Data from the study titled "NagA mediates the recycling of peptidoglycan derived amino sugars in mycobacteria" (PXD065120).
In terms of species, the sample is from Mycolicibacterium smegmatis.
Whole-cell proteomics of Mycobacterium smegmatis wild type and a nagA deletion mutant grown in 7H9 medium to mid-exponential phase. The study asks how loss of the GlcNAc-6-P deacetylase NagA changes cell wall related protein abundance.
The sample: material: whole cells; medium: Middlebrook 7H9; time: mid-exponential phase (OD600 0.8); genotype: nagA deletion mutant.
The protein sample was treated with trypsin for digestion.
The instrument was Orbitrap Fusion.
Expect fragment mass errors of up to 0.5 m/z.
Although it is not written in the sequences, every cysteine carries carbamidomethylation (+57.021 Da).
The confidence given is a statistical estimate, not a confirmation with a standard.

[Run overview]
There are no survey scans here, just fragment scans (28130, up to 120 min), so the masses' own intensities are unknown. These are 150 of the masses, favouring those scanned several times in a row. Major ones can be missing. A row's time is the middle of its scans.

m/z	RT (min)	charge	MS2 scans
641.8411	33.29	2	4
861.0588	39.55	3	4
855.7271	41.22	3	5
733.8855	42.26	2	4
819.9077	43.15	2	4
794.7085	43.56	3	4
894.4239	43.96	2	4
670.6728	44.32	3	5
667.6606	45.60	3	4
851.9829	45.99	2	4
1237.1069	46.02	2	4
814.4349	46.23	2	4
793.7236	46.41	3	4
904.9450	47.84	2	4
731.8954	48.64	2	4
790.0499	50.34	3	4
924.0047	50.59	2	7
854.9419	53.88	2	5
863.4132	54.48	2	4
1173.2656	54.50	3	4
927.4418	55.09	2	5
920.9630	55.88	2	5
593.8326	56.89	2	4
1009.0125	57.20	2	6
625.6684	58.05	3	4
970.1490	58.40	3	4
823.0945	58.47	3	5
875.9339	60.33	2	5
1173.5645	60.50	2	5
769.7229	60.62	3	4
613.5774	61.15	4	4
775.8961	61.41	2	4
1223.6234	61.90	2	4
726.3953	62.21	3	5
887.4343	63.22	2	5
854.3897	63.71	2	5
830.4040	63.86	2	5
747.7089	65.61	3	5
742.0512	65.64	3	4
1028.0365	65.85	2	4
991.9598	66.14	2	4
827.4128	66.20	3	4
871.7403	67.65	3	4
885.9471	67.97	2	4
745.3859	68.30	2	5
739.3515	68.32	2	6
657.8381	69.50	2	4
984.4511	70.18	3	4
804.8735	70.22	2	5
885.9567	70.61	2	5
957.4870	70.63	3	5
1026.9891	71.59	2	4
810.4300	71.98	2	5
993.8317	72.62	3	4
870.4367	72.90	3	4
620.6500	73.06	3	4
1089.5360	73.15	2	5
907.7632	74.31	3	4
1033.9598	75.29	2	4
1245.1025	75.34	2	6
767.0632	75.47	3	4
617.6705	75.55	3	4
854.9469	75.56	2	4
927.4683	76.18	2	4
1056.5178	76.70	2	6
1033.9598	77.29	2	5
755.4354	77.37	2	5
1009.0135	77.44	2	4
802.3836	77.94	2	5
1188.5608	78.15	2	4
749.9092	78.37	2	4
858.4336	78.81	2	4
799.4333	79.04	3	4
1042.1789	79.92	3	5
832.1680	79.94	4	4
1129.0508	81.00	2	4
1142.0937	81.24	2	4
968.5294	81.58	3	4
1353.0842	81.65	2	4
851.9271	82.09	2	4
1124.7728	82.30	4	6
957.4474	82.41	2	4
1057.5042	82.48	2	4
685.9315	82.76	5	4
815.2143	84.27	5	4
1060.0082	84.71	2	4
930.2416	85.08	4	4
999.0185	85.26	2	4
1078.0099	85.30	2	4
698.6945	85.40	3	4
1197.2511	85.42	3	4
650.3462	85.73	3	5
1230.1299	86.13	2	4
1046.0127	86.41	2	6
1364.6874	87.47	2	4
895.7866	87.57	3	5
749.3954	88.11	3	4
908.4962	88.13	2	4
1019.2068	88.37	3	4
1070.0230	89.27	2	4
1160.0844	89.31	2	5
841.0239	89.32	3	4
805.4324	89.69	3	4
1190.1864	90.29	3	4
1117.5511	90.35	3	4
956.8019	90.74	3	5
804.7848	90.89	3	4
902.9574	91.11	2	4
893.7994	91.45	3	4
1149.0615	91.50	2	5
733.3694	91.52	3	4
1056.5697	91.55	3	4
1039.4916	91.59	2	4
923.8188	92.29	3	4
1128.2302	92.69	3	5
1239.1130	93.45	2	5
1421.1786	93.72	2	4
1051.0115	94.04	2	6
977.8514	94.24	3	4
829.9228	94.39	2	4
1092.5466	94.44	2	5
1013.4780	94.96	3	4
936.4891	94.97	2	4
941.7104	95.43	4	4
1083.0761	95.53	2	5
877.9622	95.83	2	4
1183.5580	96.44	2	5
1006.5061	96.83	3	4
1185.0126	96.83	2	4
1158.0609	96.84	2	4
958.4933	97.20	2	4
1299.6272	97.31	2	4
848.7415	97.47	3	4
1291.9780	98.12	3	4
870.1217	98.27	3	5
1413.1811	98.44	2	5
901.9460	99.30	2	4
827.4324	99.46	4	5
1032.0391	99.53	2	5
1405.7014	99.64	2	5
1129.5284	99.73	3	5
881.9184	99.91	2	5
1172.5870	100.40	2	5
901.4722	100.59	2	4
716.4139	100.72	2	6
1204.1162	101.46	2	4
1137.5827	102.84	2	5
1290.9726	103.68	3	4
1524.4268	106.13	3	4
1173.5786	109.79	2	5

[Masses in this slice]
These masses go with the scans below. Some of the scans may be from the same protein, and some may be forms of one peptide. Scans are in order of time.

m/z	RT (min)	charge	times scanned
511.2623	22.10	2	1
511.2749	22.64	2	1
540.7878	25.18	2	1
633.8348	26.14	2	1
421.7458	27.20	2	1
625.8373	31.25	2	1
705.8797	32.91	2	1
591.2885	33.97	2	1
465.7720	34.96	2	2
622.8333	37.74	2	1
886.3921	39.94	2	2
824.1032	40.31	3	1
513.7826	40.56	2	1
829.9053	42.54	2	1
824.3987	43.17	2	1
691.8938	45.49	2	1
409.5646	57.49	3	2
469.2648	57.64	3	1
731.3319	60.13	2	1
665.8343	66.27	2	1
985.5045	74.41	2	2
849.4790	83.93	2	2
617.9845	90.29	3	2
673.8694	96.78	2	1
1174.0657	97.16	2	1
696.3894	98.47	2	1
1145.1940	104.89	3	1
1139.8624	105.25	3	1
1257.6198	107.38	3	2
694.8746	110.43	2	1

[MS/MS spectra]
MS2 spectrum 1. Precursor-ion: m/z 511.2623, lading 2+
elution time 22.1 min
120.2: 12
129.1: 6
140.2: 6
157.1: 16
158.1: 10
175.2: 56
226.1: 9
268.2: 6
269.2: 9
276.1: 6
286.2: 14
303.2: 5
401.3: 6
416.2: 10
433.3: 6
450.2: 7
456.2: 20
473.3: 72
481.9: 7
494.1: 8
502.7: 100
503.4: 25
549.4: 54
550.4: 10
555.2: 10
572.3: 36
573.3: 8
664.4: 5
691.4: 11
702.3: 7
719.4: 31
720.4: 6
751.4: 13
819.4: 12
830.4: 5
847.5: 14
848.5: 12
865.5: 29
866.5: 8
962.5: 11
Matches:
1. RNSDVFQR (confidence 99%)
Source protein: Methionine--tRNA ligase (metG, I7FSA8)
Peak annotations: y1+ 175.2, y2+ 303.2, y3+ 450.2, y4+ 549.4, y5+ 664.4, y6+ 751.4, y7+ 865.5, b4+ 473.3, b5+ 572.3, b6+ 719.4, b7+ 847.5, y1-H2O+ 157.1, y2-NH3+ 286.2, b4-NH3+ 456.2, b5-NH3+ 555.2, b6-NH3+ 702.3, b7-NH3+ 830.4, a1+ 129.1, a6+ 691.4, a7+ 819.4, precursor-H2O++ 502.7, F immonium 120.2, y4+ isotope 550.4, b5+ isotope 573.3, b6+ isotope 720.4, y7+ isotope 866.5

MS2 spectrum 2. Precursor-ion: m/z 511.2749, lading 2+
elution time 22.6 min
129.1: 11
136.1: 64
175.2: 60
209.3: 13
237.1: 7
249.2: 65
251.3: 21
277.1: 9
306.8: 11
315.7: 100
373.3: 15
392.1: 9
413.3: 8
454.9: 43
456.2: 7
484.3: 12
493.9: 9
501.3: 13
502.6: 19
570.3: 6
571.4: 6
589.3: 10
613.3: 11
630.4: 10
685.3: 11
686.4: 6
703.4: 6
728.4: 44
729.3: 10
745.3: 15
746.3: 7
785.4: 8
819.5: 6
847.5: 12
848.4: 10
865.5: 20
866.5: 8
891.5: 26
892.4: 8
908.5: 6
Matches:
1. LYDEAVRR (confidence 99%)
Source protein: Hydrogenase-2, large subunit (hybC, A0QUM7)
Peak annotations: y1+ 175.2, y4+ 501.3, y4++ 251.3, y5+ 630.4, y5++ 315.7, y6+ 745.3, y6++ 373.3, y7+ 908.5, y7++ 454.9, b2+ 277.1, b3+ 392.1, b7+ 847.5, y3-NH3+ 413.3, y4-NH3+ 484.3, y5-NH3+ 613.3, y5-H2O++ 306.8, y6-NH3+ 728.4, y7-NH3+ 891.5, a2+ 249.2, a7+ 819.5, precursor-H2O++ 502.6, Y immonium 136.1, y6-NH3+ isotope 729.3, y6+ isotope 746.3, y7-NH3+ isotope 892.4

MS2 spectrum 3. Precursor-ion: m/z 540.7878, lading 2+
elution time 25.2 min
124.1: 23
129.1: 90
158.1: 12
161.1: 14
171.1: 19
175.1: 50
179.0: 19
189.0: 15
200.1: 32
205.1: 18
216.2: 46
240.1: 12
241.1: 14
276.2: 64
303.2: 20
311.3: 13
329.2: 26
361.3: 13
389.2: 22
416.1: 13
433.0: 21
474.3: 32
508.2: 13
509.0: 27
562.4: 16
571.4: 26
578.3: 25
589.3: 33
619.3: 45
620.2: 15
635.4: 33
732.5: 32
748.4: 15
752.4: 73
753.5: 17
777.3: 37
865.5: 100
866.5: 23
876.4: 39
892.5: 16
Matches:
1. SKLYDEAVR (confidence 99%)
Source protein: Hydrogenase-2, large subunit (hybC, A0QUM7)
Peak annotations: y1+ 175.1, y4+ 474.3, y5+ 589.3, y6+ 752.4, y7+ 865.5, b2+ 216.2, b3+ 329.2, y1-NH3+ 158.1, y5-H2O+ 571.4, b3-H2O+ 311.3, y6+ isotope 753.5, y7+ isotope 866.5

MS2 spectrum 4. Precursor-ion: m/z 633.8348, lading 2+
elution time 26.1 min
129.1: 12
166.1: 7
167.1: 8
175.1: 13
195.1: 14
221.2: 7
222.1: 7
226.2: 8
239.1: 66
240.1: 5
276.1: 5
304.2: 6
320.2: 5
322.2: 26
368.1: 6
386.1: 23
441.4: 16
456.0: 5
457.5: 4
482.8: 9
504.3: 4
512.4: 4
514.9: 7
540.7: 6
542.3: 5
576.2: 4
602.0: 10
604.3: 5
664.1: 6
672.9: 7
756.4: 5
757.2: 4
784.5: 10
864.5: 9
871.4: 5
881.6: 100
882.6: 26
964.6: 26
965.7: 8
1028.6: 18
Matches:
1. THM[+15.9949]PPNATLIR (confidence 90%)
Source protein: Hydrogenase-2, large subunit (hybC, A0QUM7)
Peak annotations: y1+ 175.1, y7+ 784.5, y8+ 881.6, y8++ 441.4, y9+ 1028.6, y9++ 514.9, b2+ 239.1, b3+ 386.1, y8-NH3+ 864.5, b2-H2O+ 221.2, b3-H2O+ 368.1, y8+ isotope 882.6

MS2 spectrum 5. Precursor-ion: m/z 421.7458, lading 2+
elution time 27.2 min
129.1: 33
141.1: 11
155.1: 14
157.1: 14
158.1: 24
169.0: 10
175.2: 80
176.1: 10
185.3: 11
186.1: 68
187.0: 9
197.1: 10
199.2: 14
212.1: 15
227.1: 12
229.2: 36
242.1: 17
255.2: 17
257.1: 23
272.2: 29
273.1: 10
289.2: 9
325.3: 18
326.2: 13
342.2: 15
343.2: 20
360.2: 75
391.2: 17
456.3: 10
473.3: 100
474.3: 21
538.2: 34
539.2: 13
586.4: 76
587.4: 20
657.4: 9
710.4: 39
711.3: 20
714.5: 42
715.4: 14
Matches:
1. GAGALIANR (confidence 99%)
Source protein: NifS-like class-V aminotransferase, probable cysteine desulfurase (MSMEI_1207, I7FFP2)
Peak annotations: y1+ 175.2, y2+ 289.2, y3+ 360.2, y4+ 473.3, y5+ 586.4, y6+ 657.4, y7+ 714.5, b2+ 129.1, b3+ 186.1, b4+ 257.1, y1-H2O+ 157.1, y2-NH3+ 272.2, y3-NH3+ 343.2, y4-NH3+ 456.3, a3+ or y1-NH3+ 158.1, y3-H2O+ or a5+ 342.2, y4+ isotope 474.3, y5+ isotope 587.4, y7+ isotope 715.4

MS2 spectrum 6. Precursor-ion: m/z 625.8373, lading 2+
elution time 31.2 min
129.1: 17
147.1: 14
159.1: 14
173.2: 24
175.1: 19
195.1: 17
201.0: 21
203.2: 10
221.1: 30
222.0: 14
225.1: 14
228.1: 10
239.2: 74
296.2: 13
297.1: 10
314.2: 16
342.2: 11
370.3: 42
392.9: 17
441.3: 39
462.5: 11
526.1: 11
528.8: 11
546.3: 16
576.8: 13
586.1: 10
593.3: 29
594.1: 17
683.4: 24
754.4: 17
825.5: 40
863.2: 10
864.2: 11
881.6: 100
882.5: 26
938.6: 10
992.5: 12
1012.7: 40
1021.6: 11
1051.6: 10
Relative to scan 4, this peptide measures about 15.99 Da lighter. Shared peaks include that scan's b2+, y1+, y8+ and y8++. Shifted by that mass: scan 4's b3+ to 370.3, y9+ to 1012.7.
Matches:
1. THMPPNATLIR (confidence 90%)
Source protein: Hydrogenase-2, large subunit (hybC, A0QUM7)
Peak annotations: y1+ 175.1, y7++ 392.9, y8+ 881.6, y8++ 441.3, y9+ 1012.7, b2+ 239.2, b3+ 370.3, b2-H2O+ 221.1, b5-H2O+ 546.3, a3+ 342.2, y8+ isotope 882.5

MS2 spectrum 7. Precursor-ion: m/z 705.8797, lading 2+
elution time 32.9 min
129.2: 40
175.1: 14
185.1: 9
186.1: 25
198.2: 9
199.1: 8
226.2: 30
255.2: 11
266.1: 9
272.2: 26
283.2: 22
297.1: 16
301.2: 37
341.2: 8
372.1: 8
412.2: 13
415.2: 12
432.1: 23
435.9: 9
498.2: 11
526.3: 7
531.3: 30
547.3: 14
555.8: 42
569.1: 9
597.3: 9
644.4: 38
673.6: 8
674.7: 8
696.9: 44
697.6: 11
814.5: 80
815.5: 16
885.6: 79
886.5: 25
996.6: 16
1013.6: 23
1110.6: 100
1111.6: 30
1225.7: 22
Matches:
1. GKDPQAGLIVCPR (confidence 99%)
Source protein: Hydrogenase-2, large subunit (hybC, A0QUM7)
Peak annotations: y1+ 175.1, y2+ 272.2, y3+ 432.1, y4+ 531.3, y5+ 644.4, y7+ 814.5, y8+ 885.6, y9+ 1013.6, y10+ 1110.6, y10++ 555.8, y11+ 1225.7, b2+ 186.1, b3+ 301.2, b5+ 526.3, b6+ 597.3, y2-NH3+ 255.2, y3-NH3+ 415.2, y9-NH3+ 996.6, b3-H2O+ 283.2, a5+ 498.2, precursor-H2O++ 696.9, y7+ isotope 815.5, y8+ isotope 886.5, y10+ isotope 1111.6

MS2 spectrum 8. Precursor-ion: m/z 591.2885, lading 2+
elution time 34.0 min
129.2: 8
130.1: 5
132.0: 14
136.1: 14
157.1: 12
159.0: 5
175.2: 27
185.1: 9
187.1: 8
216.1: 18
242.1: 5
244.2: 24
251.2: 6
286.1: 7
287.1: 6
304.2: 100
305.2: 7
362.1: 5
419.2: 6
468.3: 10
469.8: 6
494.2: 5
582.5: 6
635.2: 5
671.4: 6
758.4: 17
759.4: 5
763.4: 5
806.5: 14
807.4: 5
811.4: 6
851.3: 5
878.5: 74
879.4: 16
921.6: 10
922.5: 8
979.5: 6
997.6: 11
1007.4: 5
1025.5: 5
Matches:
1. GWYSIRDER (confidence 99%)
Source protein: Methionine--tRNA ligase (metG, I7FSA8)
Peak annotations: y1+ 175.2, y2+ 304.2, y3+ 419.2, y7++ 469.8, b2+ 244.2, b4+ 494.2, b6+ 763.4, b7+ 878.5, b8+ 1007.4, y1-H2O+ 157.1, y2-H2O+ 286.1, y5-NH3+ 671.4, y6-NH3+ 758.4, y7-NH3+ 921.6, a2+ 216.1, a8+ 979.5, precursor-H2O++ 582.5, Y immonium 136.1, y6-NH3+ isotope 759.4, b7+ isotope 879.4

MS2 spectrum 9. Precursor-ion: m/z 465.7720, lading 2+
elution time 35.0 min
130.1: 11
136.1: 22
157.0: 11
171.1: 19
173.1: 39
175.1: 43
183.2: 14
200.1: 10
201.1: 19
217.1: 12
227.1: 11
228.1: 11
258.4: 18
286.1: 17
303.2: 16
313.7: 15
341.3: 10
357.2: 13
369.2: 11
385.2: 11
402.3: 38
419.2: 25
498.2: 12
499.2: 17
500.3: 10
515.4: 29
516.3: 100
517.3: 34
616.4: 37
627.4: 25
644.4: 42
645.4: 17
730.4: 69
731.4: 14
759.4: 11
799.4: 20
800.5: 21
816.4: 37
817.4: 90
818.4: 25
Matches:
1. LSNTLNLR (confidence 99%)
Source protein: NifS-like class-V aminotransferase, probable cysteine desulfurase (MSMEI_1207, I7FFP2)
Peak annotations: y1+ 175.1, y3+ 402.3, y4+ 515.4, y4++ 258.4, y5+ 616.4, y6+ 730.4, y7+ 817.4, b2+ 201.1, y1-H2O+ 157.0, y3-NH3+ 385.2, y7-H2O+ 799.4, y7-NH3+ 800.5, b2-H2O+ 183.2, a2+ 173.1, y6+ isotope 731.4, y7+ isotope 818.4

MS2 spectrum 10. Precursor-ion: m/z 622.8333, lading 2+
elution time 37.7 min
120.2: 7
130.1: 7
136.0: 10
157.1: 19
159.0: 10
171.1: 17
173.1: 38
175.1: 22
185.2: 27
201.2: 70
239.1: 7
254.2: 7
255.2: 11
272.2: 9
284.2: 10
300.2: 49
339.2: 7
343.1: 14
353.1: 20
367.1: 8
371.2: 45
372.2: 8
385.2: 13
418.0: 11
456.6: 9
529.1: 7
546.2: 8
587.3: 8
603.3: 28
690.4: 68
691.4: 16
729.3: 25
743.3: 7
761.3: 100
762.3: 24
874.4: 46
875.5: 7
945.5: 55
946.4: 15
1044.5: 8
Matches:
1. SLVAIASGGGQER (confidence 99%)
Source protein: NifS-like class-V aminotransferase, probable cysteine desulfurase (MSMEI_1207, I7FFP2)
Peak annotations: y1+ 175.1, y5+ 546.2, y6+ 603.3, y7+ 690.4, y8+ 761.3, y9+ 874.4, y10+ 945.5, y11+ 1044.5, b2+ 201.2, b3+ 300.2, b4+ 371.2, y1-H2O+ 157.1, y8-H2O+ 743.3, b4-H2O+ 353.1, a2+ 173.1, a3+ 272.2, b4+ isotope 372.2, y7+ isotope 691.4, y8+ isotope 762.3, y9+ isotope 875.5, y10+ isotope 946.4

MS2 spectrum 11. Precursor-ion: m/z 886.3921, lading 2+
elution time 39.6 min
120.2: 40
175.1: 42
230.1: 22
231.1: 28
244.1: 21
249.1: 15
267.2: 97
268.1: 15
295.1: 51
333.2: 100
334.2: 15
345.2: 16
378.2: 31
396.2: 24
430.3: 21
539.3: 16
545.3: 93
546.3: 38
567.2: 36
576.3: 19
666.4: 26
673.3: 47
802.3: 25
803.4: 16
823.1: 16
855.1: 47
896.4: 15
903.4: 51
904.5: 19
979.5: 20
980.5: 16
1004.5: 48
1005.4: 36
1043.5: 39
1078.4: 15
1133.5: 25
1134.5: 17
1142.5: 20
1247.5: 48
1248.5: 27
Matches:
1. FFTENETTEQPDGTR (confidence 99%)
Source protein: Methionine--tRNA ligase (metG, I7FSA8)
Peak annotations: y1+ 175.1, y3+ 333.2, y5+ 545.3, y6+ 673.3, y7+ 802.3, y8+ 903.4, y9+ 1004.5, y10+ 1133.5, y10++ 567.2, y11+ 1247.5, b2+ 295.1, b3+ 396.2, y4-H2O+ 430.3, b3-H2O+ 378.2, a2+ 267.2, y5+ isotope 546.3, y7+ isotope 803.4, y8+ isotope 904.5, y9+ isotope 1005.4, y10+ isotope 1134.5, y11+ isotope 1248.5

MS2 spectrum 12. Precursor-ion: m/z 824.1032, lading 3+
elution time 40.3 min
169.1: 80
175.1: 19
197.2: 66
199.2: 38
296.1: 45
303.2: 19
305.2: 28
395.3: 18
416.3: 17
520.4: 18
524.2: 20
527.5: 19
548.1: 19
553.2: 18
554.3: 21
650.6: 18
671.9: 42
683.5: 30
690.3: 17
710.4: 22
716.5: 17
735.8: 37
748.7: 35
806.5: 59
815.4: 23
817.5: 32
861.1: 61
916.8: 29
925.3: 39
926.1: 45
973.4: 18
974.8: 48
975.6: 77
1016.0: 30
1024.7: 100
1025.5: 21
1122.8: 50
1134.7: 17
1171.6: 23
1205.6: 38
Matches:
1. ILPVVVESYGAHANAASTHHIAGR (confidence 99%)
Source protein: NifS-like class-V aminotransferase, probable cysteine desulfurase (MSMEI_1207, I7FFP2)
Peak annotations: y1+ 175.1, y3+ 303.2, y4+ 416.3, y5+ 553.2, y6+ 690.3, y11+ 1134.7, y12+ 1205.6, y13++ 671.9, y15++ 735.8, y16++ 817.5, y17++ 861.1, y18++ 925.3, y19++ 974.8, y19+++ 650.6, y20++ 1024.7, y20+++ 683.5, y21+++ 716.5, y22++ 1122.8, y22+++ 748.7, a2+ 199.2, a3+ 296.1, a4+ 395.3, y20-NH3++ or y20-H2O++ 1016.0

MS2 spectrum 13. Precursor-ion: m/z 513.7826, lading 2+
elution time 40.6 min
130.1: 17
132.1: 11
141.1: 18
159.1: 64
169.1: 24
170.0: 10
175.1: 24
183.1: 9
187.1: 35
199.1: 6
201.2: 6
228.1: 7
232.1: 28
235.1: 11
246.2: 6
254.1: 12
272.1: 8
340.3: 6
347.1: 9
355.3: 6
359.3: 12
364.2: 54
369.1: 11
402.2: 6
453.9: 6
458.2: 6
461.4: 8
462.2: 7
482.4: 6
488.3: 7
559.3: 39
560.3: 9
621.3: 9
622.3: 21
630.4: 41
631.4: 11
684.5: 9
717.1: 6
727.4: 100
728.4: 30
Matches:
1. EGIPAAELAR (confidence 99%)
Source protein: Methionine--tRNA ligase (metG, I7FSA8)
Peak annotations: y1+ 175.1, y2+ 246.2, y3+ 359.3, y4+ 488.3, y5+ 559.3, y6+ 630.4, y7+ 727.4, y7++ 364.2, b2+ 187.1, y2-H2O+ 228.1, y7-H2O++ 355.3, b2-H2O+ 169.1, a2+ 159.1, a3+ 272.1, y5+ isotope 560.3, y6+ isotope 631.4, y7+ isotope 728.4

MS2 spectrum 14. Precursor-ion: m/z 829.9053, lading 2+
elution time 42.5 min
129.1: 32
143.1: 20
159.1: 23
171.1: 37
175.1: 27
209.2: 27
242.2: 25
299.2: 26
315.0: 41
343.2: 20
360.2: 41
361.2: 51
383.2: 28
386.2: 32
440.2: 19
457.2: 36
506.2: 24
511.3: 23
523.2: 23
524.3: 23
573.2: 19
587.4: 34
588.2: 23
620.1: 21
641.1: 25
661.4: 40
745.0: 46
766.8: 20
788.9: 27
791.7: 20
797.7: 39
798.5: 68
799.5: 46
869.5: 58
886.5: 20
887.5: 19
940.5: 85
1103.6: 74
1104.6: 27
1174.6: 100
Matches:
1. AVAGWAYAAHSVDNAR (confidence 99%)
Source protein: Pyridoxal phosphate homeostasis protein (MSMEG_4220, A0R009)
Peak annotations: y1+ 175.1, y3+ 360.2, y6+ 661.4, y7+ 798.5, y8+ 869.5, y9+ 940.5, y10+ 1103.6, y11+ 1174.6, y14++ 745.0, b2+ 171.1, b3+ 242.2, b4+ 299.2, y3-NH3+ 343.2, a2+ 143.1, W immonium 159.1, y10+ isotope 1104.6

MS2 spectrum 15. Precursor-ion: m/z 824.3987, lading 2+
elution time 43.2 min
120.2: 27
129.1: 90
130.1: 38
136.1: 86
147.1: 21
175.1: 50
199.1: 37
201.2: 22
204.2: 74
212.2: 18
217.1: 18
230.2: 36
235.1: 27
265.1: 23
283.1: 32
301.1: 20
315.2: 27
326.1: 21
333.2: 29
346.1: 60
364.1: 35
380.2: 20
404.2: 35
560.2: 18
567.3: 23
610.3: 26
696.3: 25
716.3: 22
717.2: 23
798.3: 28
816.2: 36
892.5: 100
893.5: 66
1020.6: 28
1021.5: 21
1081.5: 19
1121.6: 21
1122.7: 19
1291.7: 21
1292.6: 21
Matches:
1. ESFYTKPVEYAEGK (confidence 99%)
Source protein: Hydrogenase-2, large subunit (hybC, A0QUM7)
Peak annotations: y1+ 147.1, y2+ 204.2, y3+ 333.2, y4+ 404.2, y5+ 567.3, y6+ 696.3, y8+ 892.5, y9+ 1020.6, y10+ 1121.6, y12++ 716.3, b2+ 217.1, b3+ 364.1, b9+ 1081.5, y1-H2O+ 129.1, y3-H2O+ 315.2, b2-H2O+ 199.1, b3-H2O+ 346.1, b5-H2O+ 610.3, F immonium 120.2, Y immonium 136.1, y8+ isotope 893.5, y9+ isotope 1021.5, y10+ isotope 1122.7

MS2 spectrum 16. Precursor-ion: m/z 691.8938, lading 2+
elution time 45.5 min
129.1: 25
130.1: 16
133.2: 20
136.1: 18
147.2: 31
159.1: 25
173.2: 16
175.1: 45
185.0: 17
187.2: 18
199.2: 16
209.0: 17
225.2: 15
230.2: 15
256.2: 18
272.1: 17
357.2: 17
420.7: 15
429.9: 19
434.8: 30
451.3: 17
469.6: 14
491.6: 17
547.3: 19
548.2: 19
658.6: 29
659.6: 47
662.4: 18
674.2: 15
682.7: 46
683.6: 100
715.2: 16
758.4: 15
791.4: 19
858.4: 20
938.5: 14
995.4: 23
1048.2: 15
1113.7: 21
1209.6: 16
Matches:
1. RIFAHGWLLNR (confidence 99%)
Source protein: Methionine--tRNA ligase (metG, I7FSA8)
Peak annotations: y1+ 175.1, y6+ 758.4, y9+ 1113.7, b7++ 434.8, b8++ 491.6, a1+ 129.1, W immonium 159.1

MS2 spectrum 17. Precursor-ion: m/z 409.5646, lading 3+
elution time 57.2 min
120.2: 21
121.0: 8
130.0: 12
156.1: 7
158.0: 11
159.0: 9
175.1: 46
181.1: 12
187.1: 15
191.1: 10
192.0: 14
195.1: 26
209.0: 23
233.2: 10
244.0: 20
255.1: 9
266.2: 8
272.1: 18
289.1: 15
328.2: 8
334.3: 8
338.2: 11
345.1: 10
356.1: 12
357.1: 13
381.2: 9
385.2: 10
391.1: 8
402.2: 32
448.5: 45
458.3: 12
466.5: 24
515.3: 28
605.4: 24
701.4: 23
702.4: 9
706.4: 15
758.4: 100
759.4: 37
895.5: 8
Relative to scan 16, the neutral mass is about 156.10 Da lighter. Recurring here: scan 16's y1+ and y6+. Moved by the same mass, divided by the ion's charge: scan 16's b7++ to 357.1 (b6++ here).
Matches:
1. IFAHGWLLNR (confidence 99%)
Source protein: Methionine--tRNA ligase (metG, I7FSA8)
Peak annotations: y1+ 175.1, y2+ 289.1, y3+ 402.2, y4+ 515.3, y5+ 701.4, y6+ 758.4, y7+ 895.5, y7++ 448.5, b6++ 357.1, y2-NH3+ 272.1, y3-NH3+ 385.2, a2+ 233.2, y5+ isotope 702.4, y6+ isotope 759.4

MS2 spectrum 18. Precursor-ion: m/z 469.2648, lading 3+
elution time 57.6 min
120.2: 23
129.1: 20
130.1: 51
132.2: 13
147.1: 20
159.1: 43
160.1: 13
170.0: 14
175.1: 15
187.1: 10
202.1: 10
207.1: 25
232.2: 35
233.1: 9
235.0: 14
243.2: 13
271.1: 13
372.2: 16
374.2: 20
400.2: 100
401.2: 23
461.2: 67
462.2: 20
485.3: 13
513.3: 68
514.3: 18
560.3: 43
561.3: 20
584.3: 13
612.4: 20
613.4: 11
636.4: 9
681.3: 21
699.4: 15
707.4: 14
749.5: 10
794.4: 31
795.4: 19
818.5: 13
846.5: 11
Matches:
1. RNEIVSFVSGGLK (confidence 99%)
Source protein: Methionine--tRNA ligase (metG, I7FSA8)
Peak annotations: y1+ 147.1, y3++ 159.1, y4+ 374.2, y5+ 461.2, y6+ 560.3, y7+ 707.4, y8+ 794.4, b2+ 271.1, b3+ 400.2, b4+ 513.3, b5+ 612.4, b6+ 699.4, b7+ 846.5, y1-NH3+ 130.1, b6-H2O+ 681.3, a3+ 372.2, a4+ 485.3, a5+ 584.3, a1+ or y1-H2O+ 129.1, a2+ or y2-NH3+ 243.2, F immonium 120.2, b3+ isotope 401.2, y5+ isotope 462.2, b4+ isotope 514.3, y6+ isotope 561.3, y8+ isotope 795.4

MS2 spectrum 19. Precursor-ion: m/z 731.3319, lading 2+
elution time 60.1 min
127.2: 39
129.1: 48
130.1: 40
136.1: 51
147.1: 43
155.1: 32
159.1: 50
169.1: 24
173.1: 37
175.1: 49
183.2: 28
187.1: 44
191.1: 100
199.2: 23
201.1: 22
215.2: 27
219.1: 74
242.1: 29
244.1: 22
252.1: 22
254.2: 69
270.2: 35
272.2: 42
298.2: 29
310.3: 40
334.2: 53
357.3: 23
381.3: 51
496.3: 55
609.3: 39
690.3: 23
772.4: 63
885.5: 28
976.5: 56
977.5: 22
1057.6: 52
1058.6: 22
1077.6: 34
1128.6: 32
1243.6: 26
Matches:
1. M[+15.9949]ADAGDIYLDAYK (confidence 99%)
Source protein: Methionine--tRNA ligase (metG, I7FSA8)
Peak annotations: y1+ 147.1, y2+ 310.3, y3+ 381.3, y4+ 496.3, y5+ 609.3, y6+ 772.4, y7+ 885.5, y9+ 1057.6, y10+ 1128.6, y11+ 1243.6, b2+ 219.1, b3+ 334.2, b7+ 690.3, y1-H2O+ 129.1, b2-H2O+ 201.1, a2+ 191.1, Y immonium 136.1, y9+ isotope 1058.6

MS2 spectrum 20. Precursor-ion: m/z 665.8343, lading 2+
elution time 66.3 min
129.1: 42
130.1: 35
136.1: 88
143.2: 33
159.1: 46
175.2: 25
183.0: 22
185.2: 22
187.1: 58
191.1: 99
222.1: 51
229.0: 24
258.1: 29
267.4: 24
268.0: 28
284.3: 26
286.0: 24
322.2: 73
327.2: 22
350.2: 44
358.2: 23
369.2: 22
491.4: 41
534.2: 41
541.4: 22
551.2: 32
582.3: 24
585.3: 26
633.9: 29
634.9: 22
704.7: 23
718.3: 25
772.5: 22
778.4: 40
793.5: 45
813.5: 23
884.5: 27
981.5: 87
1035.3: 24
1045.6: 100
Matches:
1. YWPADLHMIGK (confidence 90%)
Source protein: Methionine--tRNA ligase (metG, I7FSA8)
Peak annotations: y5+ 585.3, y7+ 813.5, y8+ 884.5, y9+ 981.5, y9++ 491.4, b2+ 350.2, y1-H2O+ 129.1, a2+ 322.2, a6+ 718.3, W immonium 159.1

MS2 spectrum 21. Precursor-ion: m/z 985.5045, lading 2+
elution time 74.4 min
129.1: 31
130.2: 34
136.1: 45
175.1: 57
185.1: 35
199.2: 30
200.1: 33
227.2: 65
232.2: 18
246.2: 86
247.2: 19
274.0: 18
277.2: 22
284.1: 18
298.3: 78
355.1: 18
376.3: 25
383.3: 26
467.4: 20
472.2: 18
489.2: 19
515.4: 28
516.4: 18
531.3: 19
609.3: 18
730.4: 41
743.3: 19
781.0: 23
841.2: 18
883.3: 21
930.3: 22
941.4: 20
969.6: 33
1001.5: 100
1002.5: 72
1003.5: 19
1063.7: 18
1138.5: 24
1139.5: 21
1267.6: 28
Matches:
1. LLALYEEHPEFIGPDAR (confidence 99%)
Source protein: Methionine--tRNA ligase (metG, I7FSA8)
Peak annotations: y1+ 175.1, y2+ 246.2, y5+ 515.4, y9+ 1001.5, y10+ 1138.5, y11+ 1267.6, b2+ 227.2, b3+ 298.3, b8+ 969.6, a2+ 199.2, a4+ 383.3, Y immonium 136.1, y9+ isotope 1002.5, y10+ isotope 1139.5

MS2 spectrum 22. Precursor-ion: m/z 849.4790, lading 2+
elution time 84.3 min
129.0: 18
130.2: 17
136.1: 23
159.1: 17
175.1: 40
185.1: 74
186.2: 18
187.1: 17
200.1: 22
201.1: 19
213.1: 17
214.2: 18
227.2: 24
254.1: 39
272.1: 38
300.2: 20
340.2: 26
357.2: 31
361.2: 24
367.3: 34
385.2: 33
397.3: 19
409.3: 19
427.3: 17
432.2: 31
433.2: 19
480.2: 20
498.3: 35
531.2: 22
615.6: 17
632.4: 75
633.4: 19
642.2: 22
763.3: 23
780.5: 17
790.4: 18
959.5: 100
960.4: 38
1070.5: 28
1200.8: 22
Matches:
1. IASLLLQPVMPESTAK (confidence 99%)
Source protein: Methionine--tRNA ligase (metG, I7FSA8)
Peak annotations: y6+ 632.4, y7+ 763.3, y8++ 432.2, y9+ 959.5, y11+ 1200.8, b2+ 185.1, b3+ 272.1, b4+ 385.2, b5+ 498.3, y1-H2O+ 129.0, y2-H2O+ 200.1, y10-NH3+ 1070.5, b3-H2O+ 254.1, b4-H2O+ 367.3, b5-H2O+ or y9++ 480.2, y6+ isotope 633.4, y9+ isotope 960.4

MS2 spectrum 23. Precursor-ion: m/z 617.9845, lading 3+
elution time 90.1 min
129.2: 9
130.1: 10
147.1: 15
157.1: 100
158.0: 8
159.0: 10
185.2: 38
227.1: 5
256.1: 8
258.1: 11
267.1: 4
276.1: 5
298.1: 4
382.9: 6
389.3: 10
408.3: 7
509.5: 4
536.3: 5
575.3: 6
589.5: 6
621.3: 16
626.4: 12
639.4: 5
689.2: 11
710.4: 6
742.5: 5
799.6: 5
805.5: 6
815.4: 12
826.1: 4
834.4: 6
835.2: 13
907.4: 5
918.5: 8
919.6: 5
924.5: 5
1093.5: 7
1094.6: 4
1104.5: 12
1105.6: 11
Matches:
1. AIAILEHWNDNWLEK (confidence 99%)
Source protein: Hydrogenase-2, large subunit (hybC, A0QUM7)
Peak annotations: y1+ 147.1, y2+ 276.1, y3+ 389.3, y4+ 575.3, y5+ 689.2, y7+ 918.5, y8+ 1104.5, y9++ 621.3, y11++ 742.5, y13++ 834.4, b2+ 185.2, b3+ 256.1, b11++ 639.4, y1-NH3+ 130.1, y2-H2O+ 258.1, a2+ 157.1, W immonium 159.0, y7+ isotope 919.6

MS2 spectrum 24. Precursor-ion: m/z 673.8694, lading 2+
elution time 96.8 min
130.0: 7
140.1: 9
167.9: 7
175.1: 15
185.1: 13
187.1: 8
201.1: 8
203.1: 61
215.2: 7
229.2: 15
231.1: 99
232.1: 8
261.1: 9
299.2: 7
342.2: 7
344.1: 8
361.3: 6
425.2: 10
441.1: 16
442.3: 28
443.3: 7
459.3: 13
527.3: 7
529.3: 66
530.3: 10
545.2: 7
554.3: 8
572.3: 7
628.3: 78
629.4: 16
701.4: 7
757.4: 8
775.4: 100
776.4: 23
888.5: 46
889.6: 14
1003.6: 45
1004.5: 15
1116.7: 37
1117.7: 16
Matches:
1. TELDLFVSPLGR (confidence 99%)
Source protein: Hydrogenase-2, large subunit (hybC, A0QUM7)
Peak annotations: y1+ 175.1, y2+ 232.1, y4+ 442.3, y5+ 529.3, y6+ 628.3, y7+ 775.4, y8+ 888.5, y9+ 1003.6, y10+ 1116.7, b2+ 231.1, b3+ 344.1, b4+ 459.3, b5+ 572.3, y2-NH3+ 215.2, y4-NH3+ 425.2, y7-H2O+ 757.4, b4-H2O+ 441.1, b5-H2O+ 554.3, b6-H2O+ 701.4, a2+ 203.1, y4+ isotope 443.3, y5+ isotope 530.3, y6+ isotope 629.4, y7+ isotope 776.4, y8+ isotope 889.6, y9+ isotope 1004.5, y10+ isotope 1117.7

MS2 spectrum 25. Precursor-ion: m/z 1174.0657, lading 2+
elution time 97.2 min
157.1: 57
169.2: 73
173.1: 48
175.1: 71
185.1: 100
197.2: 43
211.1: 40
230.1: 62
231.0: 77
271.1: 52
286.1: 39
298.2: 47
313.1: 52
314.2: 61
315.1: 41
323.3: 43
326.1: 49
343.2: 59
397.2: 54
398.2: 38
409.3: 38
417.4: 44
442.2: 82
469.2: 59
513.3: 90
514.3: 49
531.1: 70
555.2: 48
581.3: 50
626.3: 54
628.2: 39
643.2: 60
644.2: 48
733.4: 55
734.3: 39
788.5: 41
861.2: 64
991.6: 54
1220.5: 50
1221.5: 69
Matches:
1. IATETGAPVTWTEEQTYFFR (confidence 90%)
Source protein: Methionine--tRNA ligase (metG, I7FSA8)
Peak annotations: y1+ 175.1, y3+ 469.2, y5+ 733.4, y9+ 1220.5, b2+ 185.1, b3+ 286.1, b4-H2O+ 397.2, b6-H2O+ 555.2, b7-H2O+ 626.3, a2+ or y1-H2O+ 157.1

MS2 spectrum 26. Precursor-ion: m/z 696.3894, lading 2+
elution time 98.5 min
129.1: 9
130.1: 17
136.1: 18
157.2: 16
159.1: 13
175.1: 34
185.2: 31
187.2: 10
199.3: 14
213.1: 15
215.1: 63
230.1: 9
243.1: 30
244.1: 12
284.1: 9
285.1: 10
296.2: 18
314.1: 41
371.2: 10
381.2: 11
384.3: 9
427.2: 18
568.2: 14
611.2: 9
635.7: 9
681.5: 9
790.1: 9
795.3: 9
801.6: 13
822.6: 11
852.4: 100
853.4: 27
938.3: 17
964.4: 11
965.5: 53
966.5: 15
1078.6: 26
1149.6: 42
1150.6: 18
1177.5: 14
Matches:
1. EIALIGNLMYVR (confidence 99%)
Source protein: Oxidoreductase, zinc-binding dehydrogenase family protein (MSMEG_3603, A0QYB8)
Peak annotations: y1+ 175.1, y4+ 568.2, y5+ 681.5, y6+ 795.3, y7+ 852.4, y8+ 965.5, y9+ 1078.6, y10+ 1149.6, b2+ 243.1, b3+ 314.1, b4+ 427.2, y1-H2O+ 157.2, b3-H2O+ 296.2, a2+ 215.1, Y immonium 136.1, y7+ isotope 853.4, y8+ isotope 966.5, y10+ isotope 1150.6

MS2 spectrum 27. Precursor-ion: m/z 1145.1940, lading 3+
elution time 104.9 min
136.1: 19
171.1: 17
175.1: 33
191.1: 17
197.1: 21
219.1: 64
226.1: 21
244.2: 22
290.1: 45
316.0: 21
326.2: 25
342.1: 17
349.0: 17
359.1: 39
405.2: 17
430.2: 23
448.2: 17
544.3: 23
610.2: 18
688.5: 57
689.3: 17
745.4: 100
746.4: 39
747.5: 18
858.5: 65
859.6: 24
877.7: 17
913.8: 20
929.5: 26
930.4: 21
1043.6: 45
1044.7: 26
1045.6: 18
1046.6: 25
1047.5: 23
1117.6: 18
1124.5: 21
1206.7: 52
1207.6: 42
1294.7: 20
Matches:
1. M[+15.9949]AASAPDAETHQDDDPLFADIYNAIGPSVMVR (confidence 90%)
Source protein: Hydrogenase-2, large subunit (hybC, A0QUM7)
Peak annotations: y1+ 175.1, y3+ 405.2, y6+ 688.5, y7+ 745.4, y8+ 858.5, y9+ 929.5, y10+ 1043.6, y11+ 1206.7, b2+ 219.1, b3+ 290.1, b5+ 448.2, b4-H2O+ 359.1, b5-H2O+ 430.2, a2+ 191.1, Y immonium 136.1, y6+ isotope 689.3, y7+ isotope 746.4, y8+ isotope 859.6, y10+ isotope 1044.7, y11+ isotope 1207.6

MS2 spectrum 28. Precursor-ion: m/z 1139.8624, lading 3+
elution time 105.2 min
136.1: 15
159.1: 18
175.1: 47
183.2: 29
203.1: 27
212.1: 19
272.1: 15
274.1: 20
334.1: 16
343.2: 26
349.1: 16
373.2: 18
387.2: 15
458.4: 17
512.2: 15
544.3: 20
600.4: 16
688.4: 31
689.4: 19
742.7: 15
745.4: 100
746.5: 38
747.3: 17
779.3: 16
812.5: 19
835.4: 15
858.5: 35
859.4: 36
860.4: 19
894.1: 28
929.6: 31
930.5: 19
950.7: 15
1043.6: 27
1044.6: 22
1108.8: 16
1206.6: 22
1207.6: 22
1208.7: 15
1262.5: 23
Compared with scan 27, this peptide measures about 15.99 Da lighter. The peaks in common include that scan's y1+, y6+, y7+, y8+, y9+, y10+ and y11+. Shifted by that mass: scan 27's b2+ to 203.1.
Matches:
1. MAASAPDAETHQDDDPLFADIYNAIGPSVMVR (confidence 90%)
Source protein: Hydrogenase-2, large subunit (hybC, A0QUM7)
Peak annotations: y1+ 175.1, y6+ 688.4, y7+ 745.4, y7++ 373.2, y8+ 858.5, y9+ 929.6, y10+ 1043.6, y11+ 1206.6, b2+ 203.1, y3-H2O+ 387.2, b4-H2O+ 343.2, b3+ or y2+ 274.1, Y immonium 136.1, y7+ isotope 746.5, y9+ isotope 930.5, y10+ isotope 1044.6

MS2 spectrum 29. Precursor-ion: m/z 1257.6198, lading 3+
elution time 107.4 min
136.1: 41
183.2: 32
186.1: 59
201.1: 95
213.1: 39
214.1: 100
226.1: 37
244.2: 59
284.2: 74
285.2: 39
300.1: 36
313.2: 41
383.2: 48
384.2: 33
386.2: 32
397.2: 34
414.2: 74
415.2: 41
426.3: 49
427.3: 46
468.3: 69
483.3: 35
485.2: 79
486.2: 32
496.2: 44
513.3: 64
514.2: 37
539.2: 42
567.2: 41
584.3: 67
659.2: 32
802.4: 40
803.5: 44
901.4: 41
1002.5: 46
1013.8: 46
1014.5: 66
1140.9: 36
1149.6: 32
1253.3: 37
Matches:
1. AEVNVAPDAPWVFETTLADPQWAIFTVSSTTHGGR (confidence 90%)
Source protein: Uncharacterized protein (MSMEI_2908, I7G129)
Peak annotations: y4+ 426.3, y8+ 802.4, y9+ 901.4, y10+ 1002.5, y11+ 1149.6, b2+ 201.1, b3+ 300.1, b4+ 414.2, b5+ 513.3, b6+ 584.3, y2-H2O+ 214.1, b4-NH3+ 397.2

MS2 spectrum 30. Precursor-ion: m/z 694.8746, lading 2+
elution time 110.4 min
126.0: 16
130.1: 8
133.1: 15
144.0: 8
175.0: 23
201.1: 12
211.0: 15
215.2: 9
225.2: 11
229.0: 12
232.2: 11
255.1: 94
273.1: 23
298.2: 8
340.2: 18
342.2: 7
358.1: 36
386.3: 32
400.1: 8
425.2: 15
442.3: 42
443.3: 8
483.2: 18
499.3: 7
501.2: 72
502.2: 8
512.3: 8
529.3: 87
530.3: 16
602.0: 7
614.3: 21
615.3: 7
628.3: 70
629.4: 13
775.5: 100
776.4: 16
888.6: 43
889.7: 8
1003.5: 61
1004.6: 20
Relative to scan 24, this peptide measures about 42.01 Da heavier. Recurring here: that scan's y1+, y2+, y4+, y5+, y6+, y7+, y8+ and y9+. Moved by the same mass: that scan's b2+ to 273.1, b3+ to 386.3, b4+ to 501.2, b5+ to 614.3.
Matches:
1. [+42.0106]-TELDLFVSPLGR (confidence 99%)
Source protein: Hydrogenase-2, large subunit (hybC, A0QUM7)
Peak annotations: y1+ 175.0, y2+ 232.2, y4+ 442.3, y5+ 529.3, y6+ 628.3, y7+ 775.5, y8+ 888.6, y9+ 1003.5, b1+ 144.0, b2+ 273.1, b3+ 386.3, b4+ 501.2, b5+ 614.3, y4-NH3+ 425.2, y5-NH3+ 512.3, b2-H2O+ 255.1, b4-H2O+ 483.2, a3+ 358.1, y4+ isotope 443.3, y5+ isotope 530.3, b5+ isotope 615.3, y6+ isotope 629.4, y7+ isotope 776.4, y8+ isotope 889.7, y9+ isotope 1004.6

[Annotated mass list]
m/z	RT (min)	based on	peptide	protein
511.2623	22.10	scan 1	RNSDVFQR	metG
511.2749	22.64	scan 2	LYDEAVRR	hybC
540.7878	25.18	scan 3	SKLYDEAVR	hybC
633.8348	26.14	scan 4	THM[+15.9949]PPNATLIR	hybC
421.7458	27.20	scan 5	GAGALIANR	NifS-like class-V aminotransferase, probable cysteine desulfurase (I7FFP2)
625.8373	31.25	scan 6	THMPPNATLIR	hybC
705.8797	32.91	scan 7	GKDPQAGLIVCPR	hybC
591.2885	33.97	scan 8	GWYSIRDER	metG
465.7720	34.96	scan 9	LSNTLNLR	NifS-like class-V aminotransferase, probable cysteine desulfurase (I7FFP2)
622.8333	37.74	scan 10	SLVAIASGGGQER	NifS-like class-V aminotransferase, probable cysteine desulfurase (I7FFP2)
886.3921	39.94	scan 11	FFTENETTEQPDGTR	metG
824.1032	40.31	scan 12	ILPVVVESYGAHANAASTHHIAGR	NifS-like class-V aminotransferase, probable cysteine desulfurase (I7FFP2)
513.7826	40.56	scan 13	EGIPAAELAR	metG
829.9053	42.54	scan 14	AVAGWAYAAHSVDNAR	Pyridoxal phosphate homeostasis protein (A0R009)
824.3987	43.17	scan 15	ESFYTKPVEYAEGK	hybC
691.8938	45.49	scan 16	RIFAHGWLLNR	metG
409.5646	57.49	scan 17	IFAHGWLLNR	metG
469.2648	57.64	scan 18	RNEIVSFVSGGLK	metG
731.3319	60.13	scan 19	M[+15.9949]ADAGDIYLDAYK	metG
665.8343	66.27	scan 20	YWPADLHMIGK	metG
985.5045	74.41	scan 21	LLALYEEHPEFIGPDAR	metG
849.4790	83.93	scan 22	IASLLLQPVMPESTAK	metG
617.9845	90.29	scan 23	AIAILEHWNDNWLEK	hybC
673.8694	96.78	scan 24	TELDLFVSPLGR	hybC
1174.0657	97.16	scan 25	IATETGAPVTWTEEQTYFFR	metG
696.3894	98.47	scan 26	EIALIGNLMYVR	Oxidoreductase, zinc-binding dehydrogenase family protein (A0QYB8)
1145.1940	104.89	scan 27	M[+15.9949]AASAPDAETHQDDDPLFADIYNAIGPSVMVR	hybC
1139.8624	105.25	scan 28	MAASAPDAETHQDDDPLFADIYNAIGPSVMVR	hybC
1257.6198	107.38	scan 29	AEVNVAPDAPWVFETTLADPQWAIFTVSSTTHGGR	Uncharacterized protein (I7G129)
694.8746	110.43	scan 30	[+42.0106]-TELDLFVSPLGR	hybC

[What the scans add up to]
- Scans 1, 8, 11, 13, 16, 17, 18, 19, 20, 21, 22 and 25: 12 peptides of Methionine--tRNA ligase (metG, I7FSA8). These scans cover residues 63-80, 111-167, 175-204, 254-264, 288-298 and 460-475 of its 515 residues.
- Scans 2, 3, 4, 6, 7, 15, 23, 24, 27, 28 and 30: 8 peptides of Hydrogenase-2, large subunit (hybC, A0QUM7). These scans cover residues 2-13, 48-60, 83-93, 125-134, 187-201, 364-395 and 421-434 of its 535 residues.
- Scans 5, 9, 10 and 12: 4 peptides of NifS-like class-V aminotransferase, probable cysteine desulfurase (MSMEI_1207, I7FFP2). These scans cover residues 16-39, 206-214, 219-231 and 292-299 of its 386 residues.